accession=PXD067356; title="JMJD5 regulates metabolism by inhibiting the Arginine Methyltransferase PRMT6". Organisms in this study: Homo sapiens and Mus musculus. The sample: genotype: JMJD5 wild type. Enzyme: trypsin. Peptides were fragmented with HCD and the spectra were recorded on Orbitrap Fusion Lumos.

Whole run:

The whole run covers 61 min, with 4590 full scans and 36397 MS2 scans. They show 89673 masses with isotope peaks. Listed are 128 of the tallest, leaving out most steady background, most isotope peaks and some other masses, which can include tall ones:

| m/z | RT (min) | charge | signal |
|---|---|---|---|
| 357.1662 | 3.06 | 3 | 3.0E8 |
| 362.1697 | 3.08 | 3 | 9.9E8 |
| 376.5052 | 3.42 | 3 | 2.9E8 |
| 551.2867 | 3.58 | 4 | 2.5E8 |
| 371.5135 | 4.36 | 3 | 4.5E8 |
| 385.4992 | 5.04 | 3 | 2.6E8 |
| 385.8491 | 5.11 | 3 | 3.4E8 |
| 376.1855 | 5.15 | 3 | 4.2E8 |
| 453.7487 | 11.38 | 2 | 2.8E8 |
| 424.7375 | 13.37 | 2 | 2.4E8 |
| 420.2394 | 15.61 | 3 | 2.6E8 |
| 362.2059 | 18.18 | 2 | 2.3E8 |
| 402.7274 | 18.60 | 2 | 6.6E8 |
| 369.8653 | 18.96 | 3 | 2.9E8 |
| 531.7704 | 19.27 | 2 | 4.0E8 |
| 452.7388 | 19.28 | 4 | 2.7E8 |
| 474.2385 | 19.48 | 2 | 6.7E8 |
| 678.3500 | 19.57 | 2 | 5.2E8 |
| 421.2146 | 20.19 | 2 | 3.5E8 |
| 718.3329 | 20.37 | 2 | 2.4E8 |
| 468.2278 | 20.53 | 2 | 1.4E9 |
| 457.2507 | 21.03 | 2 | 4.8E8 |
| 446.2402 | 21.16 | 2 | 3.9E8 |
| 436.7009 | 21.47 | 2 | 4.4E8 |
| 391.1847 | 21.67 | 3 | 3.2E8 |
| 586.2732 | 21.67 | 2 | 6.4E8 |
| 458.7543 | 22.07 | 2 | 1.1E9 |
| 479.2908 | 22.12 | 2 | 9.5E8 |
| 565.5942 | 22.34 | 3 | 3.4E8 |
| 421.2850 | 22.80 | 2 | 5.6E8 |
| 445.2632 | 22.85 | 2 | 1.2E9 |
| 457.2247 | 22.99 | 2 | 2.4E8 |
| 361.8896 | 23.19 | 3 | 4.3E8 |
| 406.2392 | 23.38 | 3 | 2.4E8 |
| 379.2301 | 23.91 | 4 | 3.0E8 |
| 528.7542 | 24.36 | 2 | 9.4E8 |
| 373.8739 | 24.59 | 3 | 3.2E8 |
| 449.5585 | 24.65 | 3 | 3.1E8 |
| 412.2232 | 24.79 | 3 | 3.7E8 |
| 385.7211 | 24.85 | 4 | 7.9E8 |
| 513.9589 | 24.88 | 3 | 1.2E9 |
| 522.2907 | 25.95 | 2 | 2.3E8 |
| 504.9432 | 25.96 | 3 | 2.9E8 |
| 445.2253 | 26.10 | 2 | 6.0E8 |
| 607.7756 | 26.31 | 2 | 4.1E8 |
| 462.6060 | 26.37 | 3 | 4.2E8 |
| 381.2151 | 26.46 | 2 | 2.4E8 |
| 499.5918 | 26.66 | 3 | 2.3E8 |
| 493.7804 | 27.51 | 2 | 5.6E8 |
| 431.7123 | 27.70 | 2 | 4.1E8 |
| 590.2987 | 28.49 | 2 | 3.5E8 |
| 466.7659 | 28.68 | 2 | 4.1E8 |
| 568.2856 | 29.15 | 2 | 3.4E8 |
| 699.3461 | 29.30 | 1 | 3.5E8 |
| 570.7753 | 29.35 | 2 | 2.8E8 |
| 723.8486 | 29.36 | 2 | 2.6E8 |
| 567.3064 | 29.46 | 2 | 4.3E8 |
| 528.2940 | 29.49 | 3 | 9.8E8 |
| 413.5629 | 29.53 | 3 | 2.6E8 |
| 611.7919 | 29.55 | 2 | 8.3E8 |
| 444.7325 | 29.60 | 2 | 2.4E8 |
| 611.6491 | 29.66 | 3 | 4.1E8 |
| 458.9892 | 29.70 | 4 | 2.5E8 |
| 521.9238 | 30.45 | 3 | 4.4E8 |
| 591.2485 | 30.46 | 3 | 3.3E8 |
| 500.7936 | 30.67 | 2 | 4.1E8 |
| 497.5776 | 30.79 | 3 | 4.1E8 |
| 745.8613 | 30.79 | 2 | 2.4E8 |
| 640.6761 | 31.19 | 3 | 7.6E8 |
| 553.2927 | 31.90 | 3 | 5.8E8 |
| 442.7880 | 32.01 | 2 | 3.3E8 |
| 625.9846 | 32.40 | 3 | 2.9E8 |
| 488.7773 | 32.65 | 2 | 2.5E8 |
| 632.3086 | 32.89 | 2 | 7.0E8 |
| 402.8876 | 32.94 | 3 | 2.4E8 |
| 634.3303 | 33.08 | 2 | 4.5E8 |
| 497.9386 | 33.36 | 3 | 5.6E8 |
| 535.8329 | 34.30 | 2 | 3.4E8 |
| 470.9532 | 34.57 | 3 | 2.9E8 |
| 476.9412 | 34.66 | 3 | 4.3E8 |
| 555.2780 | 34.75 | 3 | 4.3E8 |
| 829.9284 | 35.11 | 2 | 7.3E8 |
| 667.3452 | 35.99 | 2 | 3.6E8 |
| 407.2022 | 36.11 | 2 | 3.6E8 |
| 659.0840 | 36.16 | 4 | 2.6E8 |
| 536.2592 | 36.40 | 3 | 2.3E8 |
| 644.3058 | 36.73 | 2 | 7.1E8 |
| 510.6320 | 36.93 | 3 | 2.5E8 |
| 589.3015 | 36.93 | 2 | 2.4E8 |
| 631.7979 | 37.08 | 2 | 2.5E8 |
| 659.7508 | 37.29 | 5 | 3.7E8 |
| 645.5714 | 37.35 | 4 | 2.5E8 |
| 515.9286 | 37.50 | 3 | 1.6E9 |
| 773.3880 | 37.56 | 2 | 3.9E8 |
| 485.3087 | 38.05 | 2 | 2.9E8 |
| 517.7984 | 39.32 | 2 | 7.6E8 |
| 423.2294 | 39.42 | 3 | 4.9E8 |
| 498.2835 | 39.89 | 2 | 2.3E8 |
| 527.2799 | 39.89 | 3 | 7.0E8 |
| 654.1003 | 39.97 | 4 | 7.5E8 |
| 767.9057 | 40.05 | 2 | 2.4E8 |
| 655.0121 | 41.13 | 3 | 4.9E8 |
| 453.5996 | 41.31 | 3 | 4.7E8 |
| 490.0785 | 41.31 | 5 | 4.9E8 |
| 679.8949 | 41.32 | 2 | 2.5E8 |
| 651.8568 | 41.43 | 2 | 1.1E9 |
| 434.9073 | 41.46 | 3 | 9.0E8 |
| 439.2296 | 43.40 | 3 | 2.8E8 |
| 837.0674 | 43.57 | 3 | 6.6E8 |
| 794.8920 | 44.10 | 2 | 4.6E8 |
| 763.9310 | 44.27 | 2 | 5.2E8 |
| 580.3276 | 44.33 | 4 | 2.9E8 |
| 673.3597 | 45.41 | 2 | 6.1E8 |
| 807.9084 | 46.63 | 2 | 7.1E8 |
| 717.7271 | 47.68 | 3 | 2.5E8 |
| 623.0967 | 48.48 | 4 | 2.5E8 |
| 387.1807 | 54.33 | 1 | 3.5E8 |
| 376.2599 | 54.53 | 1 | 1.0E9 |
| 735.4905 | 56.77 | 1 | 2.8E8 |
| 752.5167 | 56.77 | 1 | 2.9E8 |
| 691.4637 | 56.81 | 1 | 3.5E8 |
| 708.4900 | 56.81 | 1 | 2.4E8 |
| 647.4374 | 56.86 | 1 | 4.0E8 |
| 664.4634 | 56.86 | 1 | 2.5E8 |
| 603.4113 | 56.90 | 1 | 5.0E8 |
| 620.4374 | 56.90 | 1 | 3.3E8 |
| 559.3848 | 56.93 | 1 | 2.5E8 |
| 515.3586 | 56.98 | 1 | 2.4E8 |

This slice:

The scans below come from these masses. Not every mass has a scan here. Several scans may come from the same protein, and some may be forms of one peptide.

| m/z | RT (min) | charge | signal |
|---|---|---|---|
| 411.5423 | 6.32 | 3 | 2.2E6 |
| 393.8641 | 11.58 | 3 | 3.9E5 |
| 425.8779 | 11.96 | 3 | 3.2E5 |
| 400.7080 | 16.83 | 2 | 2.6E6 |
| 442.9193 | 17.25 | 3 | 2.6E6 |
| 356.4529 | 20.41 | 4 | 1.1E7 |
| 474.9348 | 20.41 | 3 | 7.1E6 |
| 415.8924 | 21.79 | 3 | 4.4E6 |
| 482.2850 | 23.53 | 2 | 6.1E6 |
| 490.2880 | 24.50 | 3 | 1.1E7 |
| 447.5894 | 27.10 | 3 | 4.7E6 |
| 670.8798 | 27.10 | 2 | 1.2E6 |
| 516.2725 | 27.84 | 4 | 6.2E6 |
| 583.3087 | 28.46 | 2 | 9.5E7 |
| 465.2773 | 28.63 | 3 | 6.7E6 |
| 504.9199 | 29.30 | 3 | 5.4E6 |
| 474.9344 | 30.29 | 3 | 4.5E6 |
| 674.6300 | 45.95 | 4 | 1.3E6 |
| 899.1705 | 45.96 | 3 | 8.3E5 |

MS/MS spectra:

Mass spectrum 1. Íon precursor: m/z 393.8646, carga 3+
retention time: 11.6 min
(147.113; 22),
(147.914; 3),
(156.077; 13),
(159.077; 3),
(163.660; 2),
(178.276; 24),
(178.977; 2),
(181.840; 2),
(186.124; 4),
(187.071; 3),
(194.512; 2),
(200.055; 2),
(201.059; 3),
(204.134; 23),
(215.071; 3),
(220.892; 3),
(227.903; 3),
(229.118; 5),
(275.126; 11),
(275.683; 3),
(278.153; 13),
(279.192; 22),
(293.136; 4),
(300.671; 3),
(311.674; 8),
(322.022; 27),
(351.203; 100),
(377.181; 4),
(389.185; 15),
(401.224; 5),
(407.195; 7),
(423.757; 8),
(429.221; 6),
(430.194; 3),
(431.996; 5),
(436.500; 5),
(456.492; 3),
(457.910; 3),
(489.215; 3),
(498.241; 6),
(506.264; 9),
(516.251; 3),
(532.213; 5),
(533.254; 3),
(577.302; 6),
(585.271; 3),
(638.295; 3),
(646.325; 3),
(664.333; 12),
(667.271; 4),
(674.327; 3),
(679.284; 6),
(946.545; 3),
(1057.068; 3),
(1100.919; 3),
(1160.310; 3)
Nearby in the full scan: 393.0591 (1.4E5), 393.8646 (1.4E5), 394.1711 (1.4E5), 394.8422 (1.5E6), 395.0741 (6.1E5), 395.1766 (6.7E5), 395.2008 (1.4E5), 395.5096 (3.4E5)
Peptide call: GRNTSSAVEMK (prob. 99%)
Peak annotations:
y1 147.113
y2 278.153
y3 407.195
y4 506.264
y5 577.302
y6 664.333
b4 429.221
b5 516.251
b7 674.327
y3-H2O 389.185
y6-H2O 646.325
b3-NH3^2+ 156.077
b5-H2O 498.241
b6-H2O 585.271
a4 401.224

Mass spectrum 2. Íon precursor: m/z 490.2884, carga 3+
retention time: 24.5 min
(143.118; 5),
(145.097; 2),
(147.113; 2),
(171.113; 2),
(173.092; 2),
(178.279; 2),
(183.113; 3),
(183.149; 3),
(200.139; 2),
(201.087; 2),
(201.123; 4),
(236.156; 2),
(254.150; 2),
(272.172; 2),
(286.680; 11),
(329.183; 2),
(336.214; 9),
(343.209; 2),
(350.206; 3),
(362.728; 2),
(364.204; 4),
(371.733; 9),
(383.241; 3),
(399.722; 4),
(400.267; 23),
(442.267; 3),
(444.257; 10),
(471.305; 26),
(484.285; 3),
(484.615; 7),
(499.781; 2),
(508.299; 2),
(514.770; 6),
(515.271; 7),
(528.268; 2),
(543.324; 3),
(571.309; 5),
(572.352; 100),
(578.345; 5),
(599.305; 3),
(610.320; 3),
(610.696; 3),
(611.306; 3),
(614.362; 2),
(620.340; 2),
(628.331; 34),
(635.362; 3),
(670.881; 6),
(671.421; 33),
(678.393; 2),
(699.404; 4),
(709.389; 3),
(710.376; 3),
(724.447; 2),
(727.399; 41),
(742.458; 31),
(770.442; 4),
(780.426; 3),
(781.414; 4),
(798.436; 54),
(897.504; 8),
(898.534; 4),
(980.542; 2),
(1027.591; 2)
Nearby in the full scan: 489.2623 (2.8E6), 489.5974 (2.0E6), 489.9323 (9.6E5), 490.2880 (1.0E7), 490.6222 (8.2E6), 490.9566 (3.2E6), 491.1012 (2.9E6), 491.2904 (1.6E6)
Peptide call: KAELEGVAVTAPRK (prob. 99%)
Peak annotations:
y1 147.113
y3 400.267
y4 471.305
y4^2+ 236.156
y5 572.352
y5^2+ 286.680
y6 671.421
y6^2+ 336.214
y7 742.458
y7^2+ 371.733
y10 1027.591
y12^2+ 635.362
y13^2+ 670.881
b2 200.139
b3 329.183
b4 442.267
b5 571.309
b6 628.331
b7 727.399
b7^2+ 364.204
b8 798.436
b8^2+ 399.722
b9 897.504
b10^2+ 499.781
y3-NH3 383.241
y7-H2O 724.447
y7-H2O^2+ 362.728
b2-NH3 183.113
b6-H2O 610.320
b6-NH3 611.306
b7-H2O 709.389
b7-NH3 710.376
b8-H2O 780.426
b8-NH3 781.414
b10-H2O 980.542
a7 699.404
a8 770.442
p-H2O^3+ 484.285
p-NH3^3+ 484.615
internal VA-CO 143.118
internal TA-CO 145.097
internal VA 171.113
internal TA 173.092
internal AE 201.087
internal VT 201.123

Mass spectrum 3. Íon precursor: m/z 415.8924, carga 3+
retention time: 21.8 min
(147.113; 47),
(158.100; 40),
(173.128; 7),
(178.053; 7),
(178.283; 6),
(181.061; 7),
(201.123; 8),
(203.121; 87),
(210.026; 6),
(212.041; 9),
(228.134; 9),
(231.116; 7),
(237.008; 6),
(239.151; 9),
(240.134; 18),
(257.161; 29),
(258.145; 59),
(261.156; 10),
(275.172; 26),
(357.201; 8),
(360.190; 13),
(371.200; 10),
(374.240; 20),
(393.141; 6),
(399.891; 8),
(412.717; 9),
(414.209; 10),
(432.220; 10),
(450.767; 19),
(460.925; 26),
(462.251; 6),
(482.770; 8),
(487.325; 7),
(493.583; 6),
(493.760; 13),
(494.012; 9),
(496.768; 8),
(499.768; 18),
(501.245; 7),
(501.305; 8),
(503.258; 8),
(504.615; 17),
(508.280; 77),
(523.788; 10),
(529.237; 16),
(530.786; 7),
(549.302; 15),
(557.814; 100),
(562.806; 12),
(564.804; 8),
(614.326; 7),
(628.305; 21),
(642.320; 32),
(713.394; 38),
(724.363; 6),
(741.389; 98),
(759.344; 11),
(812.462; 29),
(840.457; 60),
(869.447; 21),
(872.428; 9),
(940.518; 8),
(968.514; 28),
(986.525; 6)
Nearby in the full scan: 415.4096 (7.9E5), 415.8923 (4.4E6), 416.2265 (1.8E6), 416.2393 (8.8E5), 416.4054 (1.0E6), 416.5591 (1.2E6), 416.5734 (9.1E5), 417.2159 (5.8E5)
Peptide call: MVDREQLVQK (prob. 99%)
Peak annotations:
y1 147.113
y2 275.172
y3 374.240
y4 487.325
y7^2+ 450.767
y8^2+ 508.280
y9^2+ 557.814
b2 231.116
b6 759.344
b7 872.428
y2-H2O 257.161
y2-NH3 258.145
y8-NH3^2+ 499.768
y9-NH3^2+ 549.302
a2 203.121
internal REQ 414.209
internal DREQ 529.237

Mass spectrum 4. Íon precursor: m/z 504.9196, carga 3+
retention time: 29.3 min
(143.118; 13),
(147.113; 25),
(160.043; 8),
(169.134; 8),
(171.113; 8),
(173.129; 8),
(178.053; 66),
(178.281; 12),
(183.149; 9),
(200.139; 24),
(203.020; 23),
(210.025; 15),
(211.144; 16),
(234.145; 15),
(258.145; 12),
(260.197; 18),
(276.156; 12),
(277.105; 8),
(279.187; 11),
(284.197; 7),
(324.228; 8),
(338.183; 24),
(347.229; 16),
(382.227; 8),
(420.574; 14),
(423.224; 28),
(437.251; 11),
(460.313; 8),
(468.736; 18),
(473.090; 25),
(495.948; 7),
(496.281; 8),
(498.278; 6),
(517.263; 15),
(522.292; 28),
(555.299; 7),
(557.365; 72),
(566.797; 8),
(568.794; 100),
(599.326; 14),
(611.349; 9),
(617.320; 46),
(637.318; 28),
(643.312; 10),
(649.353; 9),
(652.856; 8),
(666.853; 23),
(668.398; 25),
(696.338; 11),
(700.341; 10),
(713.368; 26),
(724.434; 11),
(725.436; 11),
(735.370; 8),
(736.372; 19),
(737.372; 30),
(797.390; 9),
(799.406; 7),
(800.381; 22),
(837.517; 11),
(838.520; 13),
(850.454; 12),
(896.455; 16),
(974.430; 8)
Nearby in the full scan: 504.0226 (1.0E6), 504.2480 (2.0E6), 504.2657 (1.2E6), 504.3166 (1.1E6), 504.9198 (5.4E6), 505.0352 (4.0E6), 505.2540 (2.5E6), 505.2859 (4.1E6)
Peptide call: NLRNTNYDVFEK (prob. 99%)
Peak annotations:
y1 147.113
y2 276.156
y3 423.224
y4 522.292
y5 637.318
y6 800.381
y10^2+ 643.312
b4 498.278
b5 599.326
b6 713.368
y2-H2O 258.145
b6-NH3 696.338
b8-NH3 974.430
a2 200.139

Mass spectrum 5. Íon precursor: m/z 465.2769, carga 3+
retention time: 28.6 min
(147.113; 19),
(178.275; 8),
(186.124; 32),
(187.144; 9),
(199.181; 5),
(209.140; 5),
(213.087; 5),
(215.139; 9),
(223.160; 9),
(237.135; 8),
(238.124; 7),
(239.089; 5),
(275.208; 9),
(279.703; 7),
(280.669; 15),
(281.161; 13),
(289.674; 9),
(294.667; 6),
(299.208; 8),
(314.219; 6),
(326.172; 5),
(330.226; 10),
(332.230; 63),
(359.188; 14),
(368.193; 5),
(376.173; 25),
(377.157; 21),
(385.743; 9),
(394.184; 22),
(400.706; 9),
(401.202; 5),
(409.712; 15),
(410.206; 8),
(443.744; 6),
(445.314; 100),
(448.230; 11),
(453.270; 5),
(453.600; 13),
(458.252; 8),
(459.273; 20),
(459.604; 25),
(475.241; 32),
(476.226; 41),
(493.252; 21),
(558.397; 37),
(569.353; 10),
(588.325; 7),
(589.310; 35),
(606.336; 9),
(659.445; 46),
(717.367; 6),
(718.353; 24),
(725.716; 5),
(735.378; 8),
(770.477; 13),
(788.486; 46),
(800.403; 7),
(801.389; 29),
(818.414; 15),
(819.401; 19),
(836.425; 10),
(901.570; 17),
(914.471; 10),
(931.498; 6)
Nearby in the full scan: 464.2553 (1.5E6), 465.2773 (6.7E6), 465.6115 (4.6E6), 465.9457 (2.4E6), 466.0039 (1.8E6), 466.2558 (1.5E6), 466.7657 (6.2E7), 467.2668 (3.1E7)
Peptide call: QQHVIETLIGKK (prob. 99%)
Peak annotations:
y1 147.113
y2 275.208
y3 332.230
y4 445.314
y4^2+ 223.160
y5 558.397
y5^2+ 279.703
y6 659.445
y6^2+ 330.226
y7 788.486
y8 901.570
y10^2+ 569.353
b3 394.184
b4 493.252
b5 606.336
b6 735.378
b6^2+ 368.193
b7 836.425
y3-H2O 314.219
y7-H2O 770.477
y7-H2O^2+ 385.743
b3-H2O 376.173
b3-NH3 377.157
b4-H2O 475.241
b4-NH3 476.226
b4-H2O^2+ 238.124
b5-H2O 588.325
b5-NH3 589.310
b5-H2O^2+ 294.667
b6-H2O 717.367
b6-NH3 718.353
b6-H2O^2+ 359.188
b7-H2O 818.414
b7-NH3 819.401
b7-H2O^2+ 409.712
b7-NH3^2+ 410.206
b8-H2O 931.498
p-H2O^3+ 459.273
p-NH3^3+ 459.604
internal GK 186.124
internal TL-CO 187.144
internal HV-CO 209.140
internal TL 215.139
internal HV 237.135
internal IGK 299.208

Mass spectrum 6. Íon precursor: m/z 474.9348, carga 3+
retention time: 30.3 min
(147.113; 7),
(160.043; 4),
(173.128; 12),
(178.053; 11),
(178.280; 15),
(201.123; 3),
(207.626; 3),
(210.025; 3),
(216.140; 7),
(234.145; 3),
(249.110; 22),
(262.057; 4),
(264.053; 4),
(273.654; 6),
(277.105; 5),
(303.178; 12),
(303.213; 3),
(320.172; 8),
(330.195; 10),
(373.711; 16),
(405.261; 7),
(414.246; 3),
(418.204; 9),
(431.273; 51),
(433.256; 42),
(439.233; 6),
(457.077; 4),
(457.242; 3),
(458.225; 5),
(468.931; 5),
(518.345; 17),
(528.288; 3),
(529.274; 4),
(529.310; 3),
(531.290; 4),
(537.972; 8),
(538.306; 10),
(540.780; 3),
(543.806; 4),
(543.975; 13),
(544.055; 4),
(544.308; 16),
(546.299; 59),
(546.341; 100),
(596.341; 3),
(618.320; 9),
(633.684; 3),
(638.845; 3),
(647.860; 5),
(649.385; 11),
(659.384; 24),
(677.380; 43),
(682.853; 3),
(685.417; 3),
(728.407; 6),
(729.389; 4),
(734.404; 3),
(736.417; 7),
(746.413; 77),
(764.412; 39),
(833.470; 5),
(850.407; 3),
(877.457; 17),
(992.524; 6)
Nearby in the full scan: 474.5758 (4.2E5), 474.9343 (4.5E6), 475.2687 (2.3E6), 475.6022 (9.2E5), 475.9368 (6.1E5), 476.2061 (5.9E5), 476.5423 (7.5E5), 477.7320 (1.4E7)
Peptide call: RYLLMSIDQRK (prob. 99%)
Peak annotations:
y1 147.113
y2 303.213
y3 431.273
y3^2+ 216.140
y4 546.299
y4^2+ 273.654
y5 659.384
y5^2+ 330.195
y6 746.413
y6^2+ 373.711
y7 877.457
y7^2+ 439.233
b2 320.172
b3 433.256
b4 546.341
b5 677.380
b6 764.412
b8 992.524
b10^2+ 638.845
y3-NH3 414.246
y3-NH3^2+ 207.626
y4-H2O 528.288
y4-NH3 529.274
y6-H2O 728.407
y6-NH3 729.389
y9-NH3^2+ 543.806
b4-NH3 529.310
a3 405.261
a4 518.345
a5 649.385
a6 736.417
p-H2O^3+ 468.931
internal SI-CO 173.128
internal SI 201.123

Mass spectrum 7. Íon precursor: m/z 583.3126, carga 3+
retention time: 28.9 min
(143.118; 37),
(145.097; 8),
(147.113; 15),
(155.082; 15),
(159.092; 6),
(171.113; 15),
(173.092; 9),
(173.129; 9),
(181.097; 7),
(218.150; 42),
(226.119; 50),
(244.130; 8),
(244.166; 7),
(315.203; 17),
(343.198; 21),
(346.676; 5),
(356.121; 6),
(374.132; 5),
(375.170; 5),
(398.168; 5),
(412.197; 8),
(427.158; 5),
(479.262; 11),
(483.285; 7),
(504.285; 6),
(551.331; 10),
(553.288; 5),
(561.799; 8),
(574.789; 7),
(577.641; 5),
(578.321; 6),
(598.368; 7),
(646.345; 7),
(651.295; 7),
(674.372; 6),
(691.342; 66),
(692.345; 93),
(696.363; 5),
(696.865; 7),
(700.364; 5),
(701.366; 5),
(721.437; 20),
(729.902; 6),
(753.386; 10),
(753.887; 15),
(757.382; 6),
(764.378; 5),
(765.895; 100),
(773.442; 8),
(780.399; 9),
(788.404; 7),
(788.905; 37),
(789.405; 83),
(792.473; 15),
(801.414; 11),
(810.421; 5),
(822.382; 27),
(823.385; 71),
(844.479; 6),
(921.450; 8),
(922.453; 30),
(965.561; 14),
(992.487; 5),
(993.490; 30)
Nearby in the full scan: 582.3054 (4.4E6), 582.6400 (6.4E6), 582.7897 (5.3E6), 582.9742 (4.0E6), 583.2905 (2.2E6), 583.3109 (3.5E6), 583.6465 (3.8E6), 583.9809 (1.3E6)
Peptide call: unidentified
Several fragments fit a peptide of similar m/z: ATAVMPDGQFK, charge 2, m/z 582.79; its peaks: y1 147.113, b2 173.092, b3 244.130, b4 343.198, y4 479.262, y6 691.342, y7 822.382, y8 921.450, y9 992.487

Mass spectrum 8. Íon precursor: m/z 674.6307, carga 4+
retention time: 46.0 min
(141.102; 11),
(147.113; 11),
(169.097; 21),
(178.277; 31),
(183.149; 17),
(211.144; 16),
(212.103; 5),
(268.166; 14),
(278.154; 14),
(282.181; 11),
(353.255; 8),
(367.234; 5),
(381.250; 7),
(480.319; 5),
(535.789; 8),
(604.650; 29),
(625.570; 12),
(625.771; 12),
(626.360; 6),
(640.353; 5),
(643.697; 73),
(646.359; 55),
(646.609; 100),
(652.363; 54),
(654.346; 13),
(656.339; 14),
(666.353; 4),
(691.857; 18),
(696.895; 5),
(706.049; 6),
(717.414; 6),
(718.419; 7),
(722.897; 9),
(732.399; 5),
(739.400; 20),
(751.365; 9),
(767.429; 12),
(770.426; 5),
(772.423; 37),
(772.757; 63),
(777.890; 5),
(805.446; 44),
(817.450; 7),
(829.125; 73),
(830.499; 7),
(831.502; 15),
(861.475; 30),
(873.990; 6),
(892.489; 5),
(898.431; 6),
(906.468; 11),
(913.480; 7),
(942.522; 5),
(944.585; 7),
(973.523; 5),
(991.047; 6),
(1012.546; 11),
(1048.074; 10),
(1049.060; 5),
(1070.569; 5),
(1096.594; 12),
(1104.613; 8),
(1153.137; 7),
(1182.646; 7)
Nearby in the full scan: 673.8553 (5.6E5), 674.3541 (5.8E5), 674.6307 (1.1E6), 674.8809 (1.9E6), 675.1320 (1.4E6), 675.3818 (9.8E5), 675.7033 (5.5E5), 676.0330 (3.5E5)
Peptide call: LPAVVTADLRLNEPRYATLPNIMK (prob. 90%)
Peak annotations:
y1 147.113
y2 278.154
y11^2+ 652.363
y16^3+ 643.697
y19^3+ 739.400
y20^3+ 772.423
y21^3+ 805.446
y22^3+ 829.125
y23^3+ 861.475
y23^4+ 646.359
b2 211.144
b3 282.181
b4 381.250
b5 480.319
b8 767.429
b13^2+ 696.895
b18^2+ 991.047
b21^2+ 1153.137
y18-H2O^2+ 1049.060
a2 183.149
a4 353.255
internal PA-CO 141.102
internal PA 169.097
internal PN 212.103
internal PAV 268.166
internal PAVV 367.234
y23^4+ isotope 646.609
y20^3+ isotope 772.757

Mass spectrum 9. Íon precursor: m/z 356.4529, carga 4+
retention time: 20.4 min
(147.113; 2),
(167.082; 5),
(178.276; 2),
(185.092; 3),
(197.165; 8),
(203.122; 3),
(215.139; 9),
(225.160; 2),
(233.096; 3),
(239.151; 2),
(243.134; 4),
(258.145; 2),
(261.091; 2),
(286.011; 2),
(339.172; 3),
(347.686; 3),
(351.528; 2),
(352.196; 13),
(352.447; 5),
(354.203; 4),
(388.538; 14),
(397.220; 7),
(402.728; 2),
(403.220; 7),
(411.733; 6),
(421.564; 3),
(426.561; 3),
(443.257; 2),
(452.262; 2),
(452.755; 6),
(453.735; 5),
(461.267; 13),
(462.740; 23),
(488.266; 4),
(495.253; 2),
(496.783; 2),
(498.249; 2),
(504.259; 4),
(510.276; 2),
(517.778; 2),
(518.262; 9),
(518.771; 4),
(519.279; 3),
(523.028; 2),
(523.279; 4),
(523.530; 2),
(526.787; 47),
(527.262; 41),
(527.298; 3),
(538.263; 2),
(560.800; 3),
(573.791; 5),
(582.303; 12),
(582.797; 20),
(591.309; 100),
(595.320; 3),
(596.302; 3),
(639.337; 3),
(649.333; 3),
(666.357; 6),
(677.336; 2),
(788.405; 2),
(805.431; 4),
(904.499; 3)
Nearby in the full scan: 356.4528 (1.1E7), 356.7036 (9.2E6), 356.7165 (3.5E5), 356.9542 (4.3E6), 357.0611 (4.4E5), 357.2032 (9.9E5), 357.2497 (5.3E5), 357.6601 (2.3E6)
Peptide call: KIEMVRAYREK (prob. 99%)
Peak annotations:
y1 147.113
y4 595.320
y5 666.357
y6^2+ 411.733
y7^2+ 461.267
y8^2+ 526.787
y8^3+ 351.528
y9^2+ 591.309
y2-H2O 258.145
y5-NH3 649.333
y6-NH3 805.431
y6-H2O^2+ 402.728
y6-NH3^2+ 403.220
y7-NH3 904.499
y7-H2O^2+ 452.262
y7-NH3^2+ 452.755
y8-H2O^2+ 517.778
y9-H2O^2+ 582.303
y9-NH3^2+ 582.797
y10-NH3^2+ 639.337
b2-NH3 225.160
b3-NH3 354.203
p-NH3^4+ 352.196
internal IE-CO 215.139
internal EM-CO 233.096
internal IE 243.134
internal EM 261.091
p-NH3^4+ isotope 352.447

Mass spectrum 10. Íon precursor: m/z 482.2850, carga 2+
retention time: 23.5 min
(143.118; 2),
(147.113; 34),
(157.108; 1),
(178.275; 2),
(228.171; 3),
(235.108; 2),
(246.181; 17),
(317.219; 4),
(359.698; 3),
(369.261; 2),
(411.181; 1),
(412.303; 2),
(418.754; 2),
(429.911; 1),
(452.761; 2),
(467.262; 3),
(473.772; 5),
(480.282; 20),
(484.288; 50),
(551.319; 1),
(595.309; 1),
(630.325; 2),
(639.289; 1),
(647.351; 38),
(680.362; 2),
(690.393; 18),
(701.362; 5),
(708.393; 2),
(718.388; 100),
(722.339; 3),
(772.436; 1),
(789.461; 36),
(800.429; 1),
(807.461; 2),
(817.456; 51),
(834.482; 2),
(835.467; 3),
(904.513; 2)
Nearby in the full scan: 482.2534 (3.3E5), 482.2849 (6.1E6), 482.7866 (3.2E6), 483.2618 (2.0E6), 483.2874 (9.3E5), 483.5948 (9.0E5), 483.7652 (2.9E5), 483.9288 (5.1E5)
Peptide call: RVIDYAVK (prob. 99%)
Peak annotations:
y1 147.113
y2 246.181
y3 317.219
y4 480.282
y5 595.309
y6 708.393
y7 807.461
b3 369.261
b4 484.288
b5 647.351
b6 718.388
b6^2+ 359.698
b7 817.456
y2-H2O 228.171
b4-NH3 467.262
b5-NH3 630.325
b6-NH3 701.362
b7-NH3 800.429
a6 690.393
a7 789.461
p-NH3^2+ 473.772
internal YA 235.108

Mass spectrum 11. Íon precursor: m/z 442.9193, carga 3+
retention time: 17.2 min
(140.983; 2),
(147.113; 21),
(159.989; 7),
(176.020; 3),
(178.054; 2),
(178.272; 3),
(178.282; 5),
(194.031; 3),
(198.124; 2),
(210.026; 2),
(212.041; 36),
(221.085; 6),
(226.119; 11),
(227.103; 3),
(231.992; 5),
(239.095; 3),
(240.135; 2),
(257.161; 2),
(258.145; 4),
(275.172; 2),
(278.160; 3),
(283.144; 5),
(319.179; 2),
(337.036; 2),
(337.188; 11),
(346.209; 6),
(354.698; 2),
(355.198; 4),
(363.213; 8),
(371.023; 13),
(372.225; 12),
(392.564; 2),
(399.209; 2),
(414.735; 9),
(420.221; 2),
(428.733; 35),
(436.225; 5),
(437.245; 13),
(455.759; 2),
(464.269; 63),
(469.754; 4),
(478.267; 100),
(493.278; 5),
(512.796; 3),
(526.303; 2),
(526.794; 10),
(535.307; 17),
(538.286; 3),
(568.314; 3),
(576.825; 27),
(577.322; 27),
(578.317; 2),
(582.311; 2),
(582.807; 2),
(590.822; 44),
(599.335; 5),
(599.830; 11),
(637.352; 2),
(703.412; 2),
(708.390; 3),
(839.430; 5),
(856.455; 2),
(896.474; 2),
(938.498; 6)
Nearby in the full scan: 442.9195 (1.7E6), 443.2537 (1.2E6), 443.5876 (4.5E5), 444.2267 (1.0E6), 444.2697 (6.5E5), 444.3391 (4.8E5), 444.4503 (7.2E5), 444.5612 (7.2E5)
Peptide call: RNQRVAMVPQK (prob. 99%)
Peak annotations:
y1 147.113
y2 275.172
y3 372.225
y6^2+ 337.188
b3 399.209
b4^2+ 278.160
b6^2+ 363.213
b7 856.455
b7^2+ 428.733
b8^2+ 478.267
b9^2+ 526.794
b10^2+ 590.822
y2-H2O 257.161
y2-NH3 258.145
y3-NH3 355.198
b4-NH3 538.286
b5-NH3 637.352
b5-NH3^2+ 319.179
b6-NH3 708.390
b6-NH3^2+ 354.698
b7-NH3 839.430
b7-NH3^2+ 420.221
b8-NH3 938.498
b8-NH3^2+ 469.754
b10-NH3^2+ 582.311
p-NH3^3+ 437.245
internal PQ-CO 198.124
internal PQ 226.119

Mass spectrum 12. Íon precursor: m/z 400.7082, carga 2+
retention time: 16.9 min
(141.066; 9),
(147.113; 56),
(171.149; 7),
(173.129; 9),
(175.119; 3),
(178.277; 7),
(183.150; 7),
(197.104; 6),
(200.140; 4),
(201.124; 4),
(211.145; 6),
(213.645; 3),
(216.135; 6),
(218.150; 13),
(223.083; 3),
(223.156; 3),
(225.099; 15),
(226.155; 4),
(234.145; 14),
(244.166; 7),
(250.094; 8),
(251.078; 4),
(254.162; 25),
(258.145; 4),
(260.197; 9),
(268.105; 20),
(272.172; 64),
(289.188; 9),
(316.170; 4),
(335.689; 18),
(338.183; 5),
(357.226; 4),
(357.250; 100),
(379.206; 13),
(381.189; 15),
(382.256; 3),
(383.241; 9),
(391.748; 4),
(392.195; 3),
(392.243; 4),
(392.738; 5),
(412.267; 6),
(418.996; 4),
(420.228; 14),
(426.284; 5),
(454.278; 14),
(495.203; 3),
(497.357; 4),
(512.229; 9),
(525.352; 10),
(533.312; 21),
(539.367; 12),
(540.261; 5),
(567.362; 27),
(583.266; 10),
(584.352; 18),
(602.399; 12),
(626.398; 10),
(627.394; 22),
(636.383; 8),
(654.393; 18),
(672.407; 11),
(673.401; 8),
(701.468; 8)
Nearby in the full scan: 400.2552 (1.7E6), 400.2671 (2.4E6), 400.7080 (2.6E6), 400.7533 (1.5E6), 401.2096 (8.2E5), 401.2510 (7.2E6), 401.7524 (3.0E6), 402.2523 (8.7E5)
Peptide call: [+43.0058]-SHIMAAK (prob. 90%)
Peak annotations:
y1 147.113
y2 218.150
y3 289.188
y4 420.228
y5 533.312
y6^2+ 335.689
b2 268.105
b3 381.189
b4 512.229
b5 583.266
y2-H2O 200.140
y2-NH3 201.124
b2-H2O 250.094
p-NH3^2+ 392.195
internal IMA 316.170

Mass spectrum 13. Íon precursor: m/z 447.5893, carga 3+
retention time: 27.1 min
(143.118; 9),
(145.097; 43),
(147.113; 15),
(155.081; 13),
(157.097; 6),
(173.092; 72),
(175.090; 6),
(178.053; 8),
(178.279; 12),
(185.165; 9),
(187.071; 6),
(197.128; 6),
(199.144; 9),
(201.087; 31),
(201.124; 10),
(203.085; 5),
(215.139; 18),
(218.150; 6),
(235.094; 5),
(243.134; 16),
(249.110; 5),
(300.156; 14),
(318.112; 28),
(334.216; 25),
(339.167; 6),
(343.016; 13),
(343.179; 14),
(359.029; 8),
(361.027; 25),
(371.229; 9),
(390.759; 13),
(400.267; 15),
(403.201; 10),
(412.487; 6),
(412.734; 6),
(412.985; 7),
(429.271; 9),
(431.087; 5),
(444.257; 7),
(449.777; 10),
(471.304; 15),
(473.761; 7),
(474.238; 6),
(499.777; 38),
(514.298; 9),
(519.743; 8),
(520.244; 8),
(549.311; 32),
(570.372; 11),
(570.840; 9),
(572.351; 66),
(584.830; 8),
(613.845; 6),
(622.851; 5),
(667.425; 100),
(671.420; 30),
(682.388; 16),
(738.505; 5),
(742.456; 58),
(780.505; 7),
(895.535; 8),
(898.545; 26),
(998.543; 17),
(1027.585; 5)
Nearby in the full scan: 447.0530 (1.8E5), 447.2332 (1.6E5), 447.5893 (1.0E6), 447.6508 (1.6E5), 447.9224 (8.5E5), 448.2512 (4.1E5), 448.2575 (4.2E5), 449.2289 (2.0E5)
Relative to scan 2, the neutral mass is about 128.10 Da lighter. The peaks in common include scan 2's y1, y3, y4, y5, y6, y7 and y10. Shifted by that mass: that scan's b3 to 201.087 (b2 here).
Peptide call: AELEGVAVTAPRK (prob. 99%)
Peak annotations:
y1 147.113
y3 400.267
y4 471.304
y5 572.351
y6 671.420
y7 742.456
y9 898.545
y9^2+ 449.777
y10 1027.585
y10^2+ 514.298
y11^2+ 570.840
b2 201.087
a2 173.092
internal LEG 300.156
internal VAVT 371.229

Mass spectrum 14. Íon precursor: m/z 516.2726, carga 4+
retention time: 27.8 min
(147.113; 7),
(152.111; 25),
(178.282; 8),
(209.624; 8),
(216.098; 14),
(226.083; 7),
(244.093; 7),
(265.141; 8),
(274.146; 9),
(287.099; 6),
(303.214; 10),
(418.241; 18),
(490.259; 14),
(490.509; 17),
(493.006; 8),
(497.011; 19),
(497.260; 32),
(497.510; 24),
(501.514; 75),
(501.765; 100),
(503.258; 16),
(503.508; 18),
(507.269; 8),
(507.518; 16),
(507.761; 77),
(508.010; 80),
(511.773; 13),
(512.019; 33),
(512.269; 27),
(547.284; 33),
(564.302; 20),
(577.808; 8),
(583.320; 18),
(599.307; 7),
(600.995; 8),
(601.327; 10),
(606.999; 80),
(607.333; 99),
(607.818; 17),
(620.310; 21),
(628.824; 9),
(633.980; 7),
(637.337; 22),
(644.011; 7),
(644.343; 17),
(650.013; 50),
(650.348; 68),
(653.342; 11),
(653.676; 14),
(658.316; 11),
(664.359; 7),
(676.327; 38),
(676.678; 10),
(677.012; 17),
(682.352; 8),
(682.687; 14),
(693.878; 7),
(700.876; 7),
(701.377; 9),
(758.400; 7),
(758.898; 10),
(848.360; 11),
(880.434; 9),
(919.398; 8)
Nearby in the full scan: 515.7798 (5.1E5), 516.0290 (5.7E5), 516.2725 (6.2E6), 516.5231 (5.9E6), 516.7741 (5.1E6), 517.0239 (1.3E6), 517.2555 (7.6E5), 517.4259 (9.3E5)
Peptide call: NEALIRRYQEIEEDRK (prob. 99%)
Peak annotations:
y1 147.113
y2 303.214
y2^2+ 152.111
y3 418.241
y3^2+ 209.624
y4 547.284
y4^2+ 274.146
y5 676.327
y13^3+ 583.320
y14^3+ 606.999
y15^3+ 650.013
b2 244.093
b10^2+ 637.337
b11^2+ 693.878
b12^2+ 758.400
b14^2+ 880.434
y4-H2O^2+ 265.141
y5-H2O 658.316
b2-H2O 226.083
b9-NH3^2+ 564.302
b10-NH3^2+ 628.824
a2 216.098
p-H2O^4+ 511.773
p-NH3^4+ 512.019
p-NH3^4+ isotope 512.269
y14^3+ isotope 607.333
y15^3+ isotope 650.348
b12^2+ isotope 758.898

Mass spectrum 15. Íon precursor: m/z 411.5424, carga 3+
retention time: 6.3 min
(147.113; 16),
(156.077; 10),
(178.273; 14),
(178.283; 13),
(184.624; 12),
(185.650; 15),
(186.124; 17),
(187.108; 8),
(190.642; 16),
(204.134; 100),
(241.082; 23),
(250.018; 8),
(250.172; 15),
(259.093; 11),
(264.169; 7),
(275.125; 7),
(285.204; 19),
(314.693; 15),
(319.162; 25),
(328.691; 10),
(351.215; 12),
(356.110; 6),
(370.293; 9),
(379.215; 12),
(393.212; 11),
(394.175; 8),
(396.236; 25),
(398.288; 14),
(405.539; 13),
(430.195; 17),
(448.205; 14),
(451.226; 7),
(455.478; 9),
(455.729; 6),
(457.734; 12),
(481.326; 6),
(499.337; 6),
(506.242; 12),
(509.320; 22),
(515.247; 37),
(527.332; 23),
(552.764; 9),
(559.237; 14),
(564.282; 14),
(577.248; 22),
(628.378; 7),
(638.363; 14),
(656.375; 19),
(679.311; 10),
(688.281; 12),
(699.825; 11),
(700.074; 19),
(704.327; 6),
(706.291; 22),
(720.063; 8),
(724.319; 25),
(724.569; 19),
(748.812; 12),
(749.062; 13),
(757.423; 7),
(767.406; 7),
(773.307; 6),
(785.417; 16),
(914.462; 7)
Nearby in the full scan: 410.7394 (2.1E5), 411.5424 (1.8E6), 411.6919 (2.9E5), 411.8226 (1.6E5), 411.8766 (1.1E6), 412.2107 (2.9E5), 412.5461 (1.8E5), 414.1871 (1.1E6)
Peptide call: RKLEEEEDGK (prob. 99%)
Peak annotations:
y1 147.113
y2 204.134
y3 319.162
y4 448.205
y5 577.248
y6 706.291
b2 285.204
b3 398.288
b4 527.332
b4^2+ 264.169
b5 656.375
b5^2+ 328.691
b6 785.417
b6^2+ 393.212
b7 914.462
b7^2+ 457.734
b8^2+ 515.247
y2-H2O 186.124
y2-NH3 187.108
y4-H2O 430.195
y5-H2O 559.237
y6-H2O 688.281
b3-H2O^2+ 190.642
b4-H2O 509.320
b5-H2O 638.363
b6-H2O 767.406
b8-H2O^2+ 506.242
a3 370.293
a4 499.337
a5 628.378
a6 757.423
p-H2O^3+ 405.539
internal EE-H2O 241.082
internal EE 259.093

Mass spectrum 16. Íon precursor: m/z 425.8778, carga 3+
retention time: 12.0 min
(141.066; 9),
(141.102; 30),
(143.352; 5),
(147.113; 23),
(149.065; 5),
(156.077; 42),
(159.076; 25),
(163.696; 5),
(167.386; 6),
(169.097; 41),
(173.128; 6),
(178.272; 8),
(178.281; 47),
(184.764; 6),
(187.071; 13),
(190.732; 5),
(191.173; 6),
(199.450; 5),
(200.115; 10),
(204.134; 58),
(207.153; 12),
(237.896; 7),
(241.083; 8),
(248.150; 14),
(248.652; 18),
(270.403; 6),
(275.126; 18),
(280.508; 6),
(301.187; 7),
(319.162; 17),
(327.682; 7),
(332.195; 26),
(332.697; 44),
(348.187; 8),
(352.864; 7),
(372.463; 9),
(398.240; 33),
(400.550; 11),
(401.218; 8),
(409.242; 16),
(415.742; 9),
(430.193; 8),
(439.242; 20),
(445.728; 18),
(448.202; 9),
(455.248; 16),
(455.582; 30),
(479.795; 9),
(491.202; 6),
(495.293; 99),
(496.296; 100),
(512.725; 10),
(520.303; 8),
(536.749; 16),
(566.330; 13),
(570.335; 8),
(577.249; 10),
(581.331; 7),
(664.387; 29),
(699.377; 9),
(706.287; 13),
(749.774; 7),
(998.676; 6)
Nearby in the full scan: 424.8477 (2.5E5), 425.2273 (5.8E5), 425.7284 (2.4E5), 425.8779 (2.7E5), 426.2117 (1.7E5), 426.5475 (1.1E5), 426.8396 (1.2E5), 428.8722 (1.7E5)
Compared with scan 15, this peptide measures about 43.01 Da heavier. Shared peaks include scan 15's y1, y2, y3, y4, y5 and y6. Shifted by that mass, divided by the ion's charge: that scan's b4 to 570.335, b5 to 699.377, b8^2+ to 536.749.
Peptide call: [+43.0058]-RKLEEEEDGK (prob. 50%)
Peak annotations:
y1 147.113
y2 204.134
y3 319.162
y4 448.202
y5 577.249
y6 706.287
b1 200.115
b4 570.335
b5 699.377
b8^2+ 536.749
y4-H2O 430.193

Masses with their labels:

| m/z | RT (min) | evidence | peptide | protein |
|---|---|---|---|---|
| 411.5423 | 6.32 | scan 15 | RKLEEEEDGK | TOP1 |
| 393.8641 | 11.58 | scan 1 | GRNTSSAVEMK | a variant or close relative of LIN9 |
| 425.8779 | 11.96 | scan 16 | [+43.0058]-RKLEEEEDGK (uncertain) | TOP1, if the peptide is right |
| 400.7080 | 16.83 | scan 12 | [+43.0058]-SHIMAAK | CCT5 |
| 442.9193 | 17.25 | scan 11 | RNQRVAMVPQK | LIN9 |
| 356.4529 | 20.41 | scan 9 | KIEMVRAYREK | YWHAG |
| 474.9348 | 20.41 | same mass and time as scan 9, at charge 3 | KIEMVRAYREK | YWHAG |
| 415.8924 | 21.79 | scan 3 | MVDREQLVQK | YWHAG |
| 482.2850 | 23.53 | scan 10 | RVIDYAVK | ETFB |
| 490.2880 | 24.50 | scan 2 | KAELEGVAVTAPRK | CCDC9 |
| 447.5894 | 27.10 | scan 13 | AELEGVAVTAPRK | CCDC9 |
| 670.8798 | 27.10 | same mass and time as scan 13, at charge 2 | AELEGVAVTAPRK | CCDC9 |
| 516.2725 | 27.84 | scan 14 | NEALIRRYQEIEEDRK | CCDC9 |
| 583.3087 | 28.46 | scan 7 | not assigned | - |
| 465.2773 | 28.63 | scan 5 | QQHVIETLIGKK | CCT5 |
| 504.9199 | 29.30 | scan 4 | NLRNTNYDVFEK | MRPS15 |
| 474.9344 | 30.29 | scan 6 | RYLLMSIDQRK | MRPS15 |
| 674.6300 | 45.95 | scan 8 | LPAVVTADLRLNEPRYATLPNIMK | ETFB |
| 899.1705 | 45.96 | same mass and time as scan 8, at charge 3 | LPAVVTADLRLNEPRYATLPNIMK | ETFB |

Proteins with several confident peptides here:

- Scans 1 and 11: 2 peptides of Protein lin-9 homolog (LIN9, Q5TKA1) or of its close relatives.
- Scans 2, 13 and 14: 3 peptides of Coiled-coil domain-containing protein 9 (CCDC9, Q9Y3X0). These scans cover residues 28-57 of its 531 residues.
- Scans 3 and 9: 2 peptides of 14-3-3 protein gamma (YWHAG, P61981). These scans cover residues 1-10 and 78-88 of its 247 residues.
- Scans 4 and 6: 2 peptides of Small ribosomal subunit protein uS15m (MRPS15, P82914). These scans cover residues 154-164 and 169-180 of its 257 residues.
- Scans 5 and 12: 2 peptides of T-complex protein 1 subunit epsilon (CCT5, P48643). These scans cover residues 36-42 and 503-514 of its 541 residues.
- Scans 8 and 10: 2 peptides of Electron transfer flavoprotein subunit beta (ETFB, P38117). These scans cover residues 12-19 and 177-200 of its 255 residues.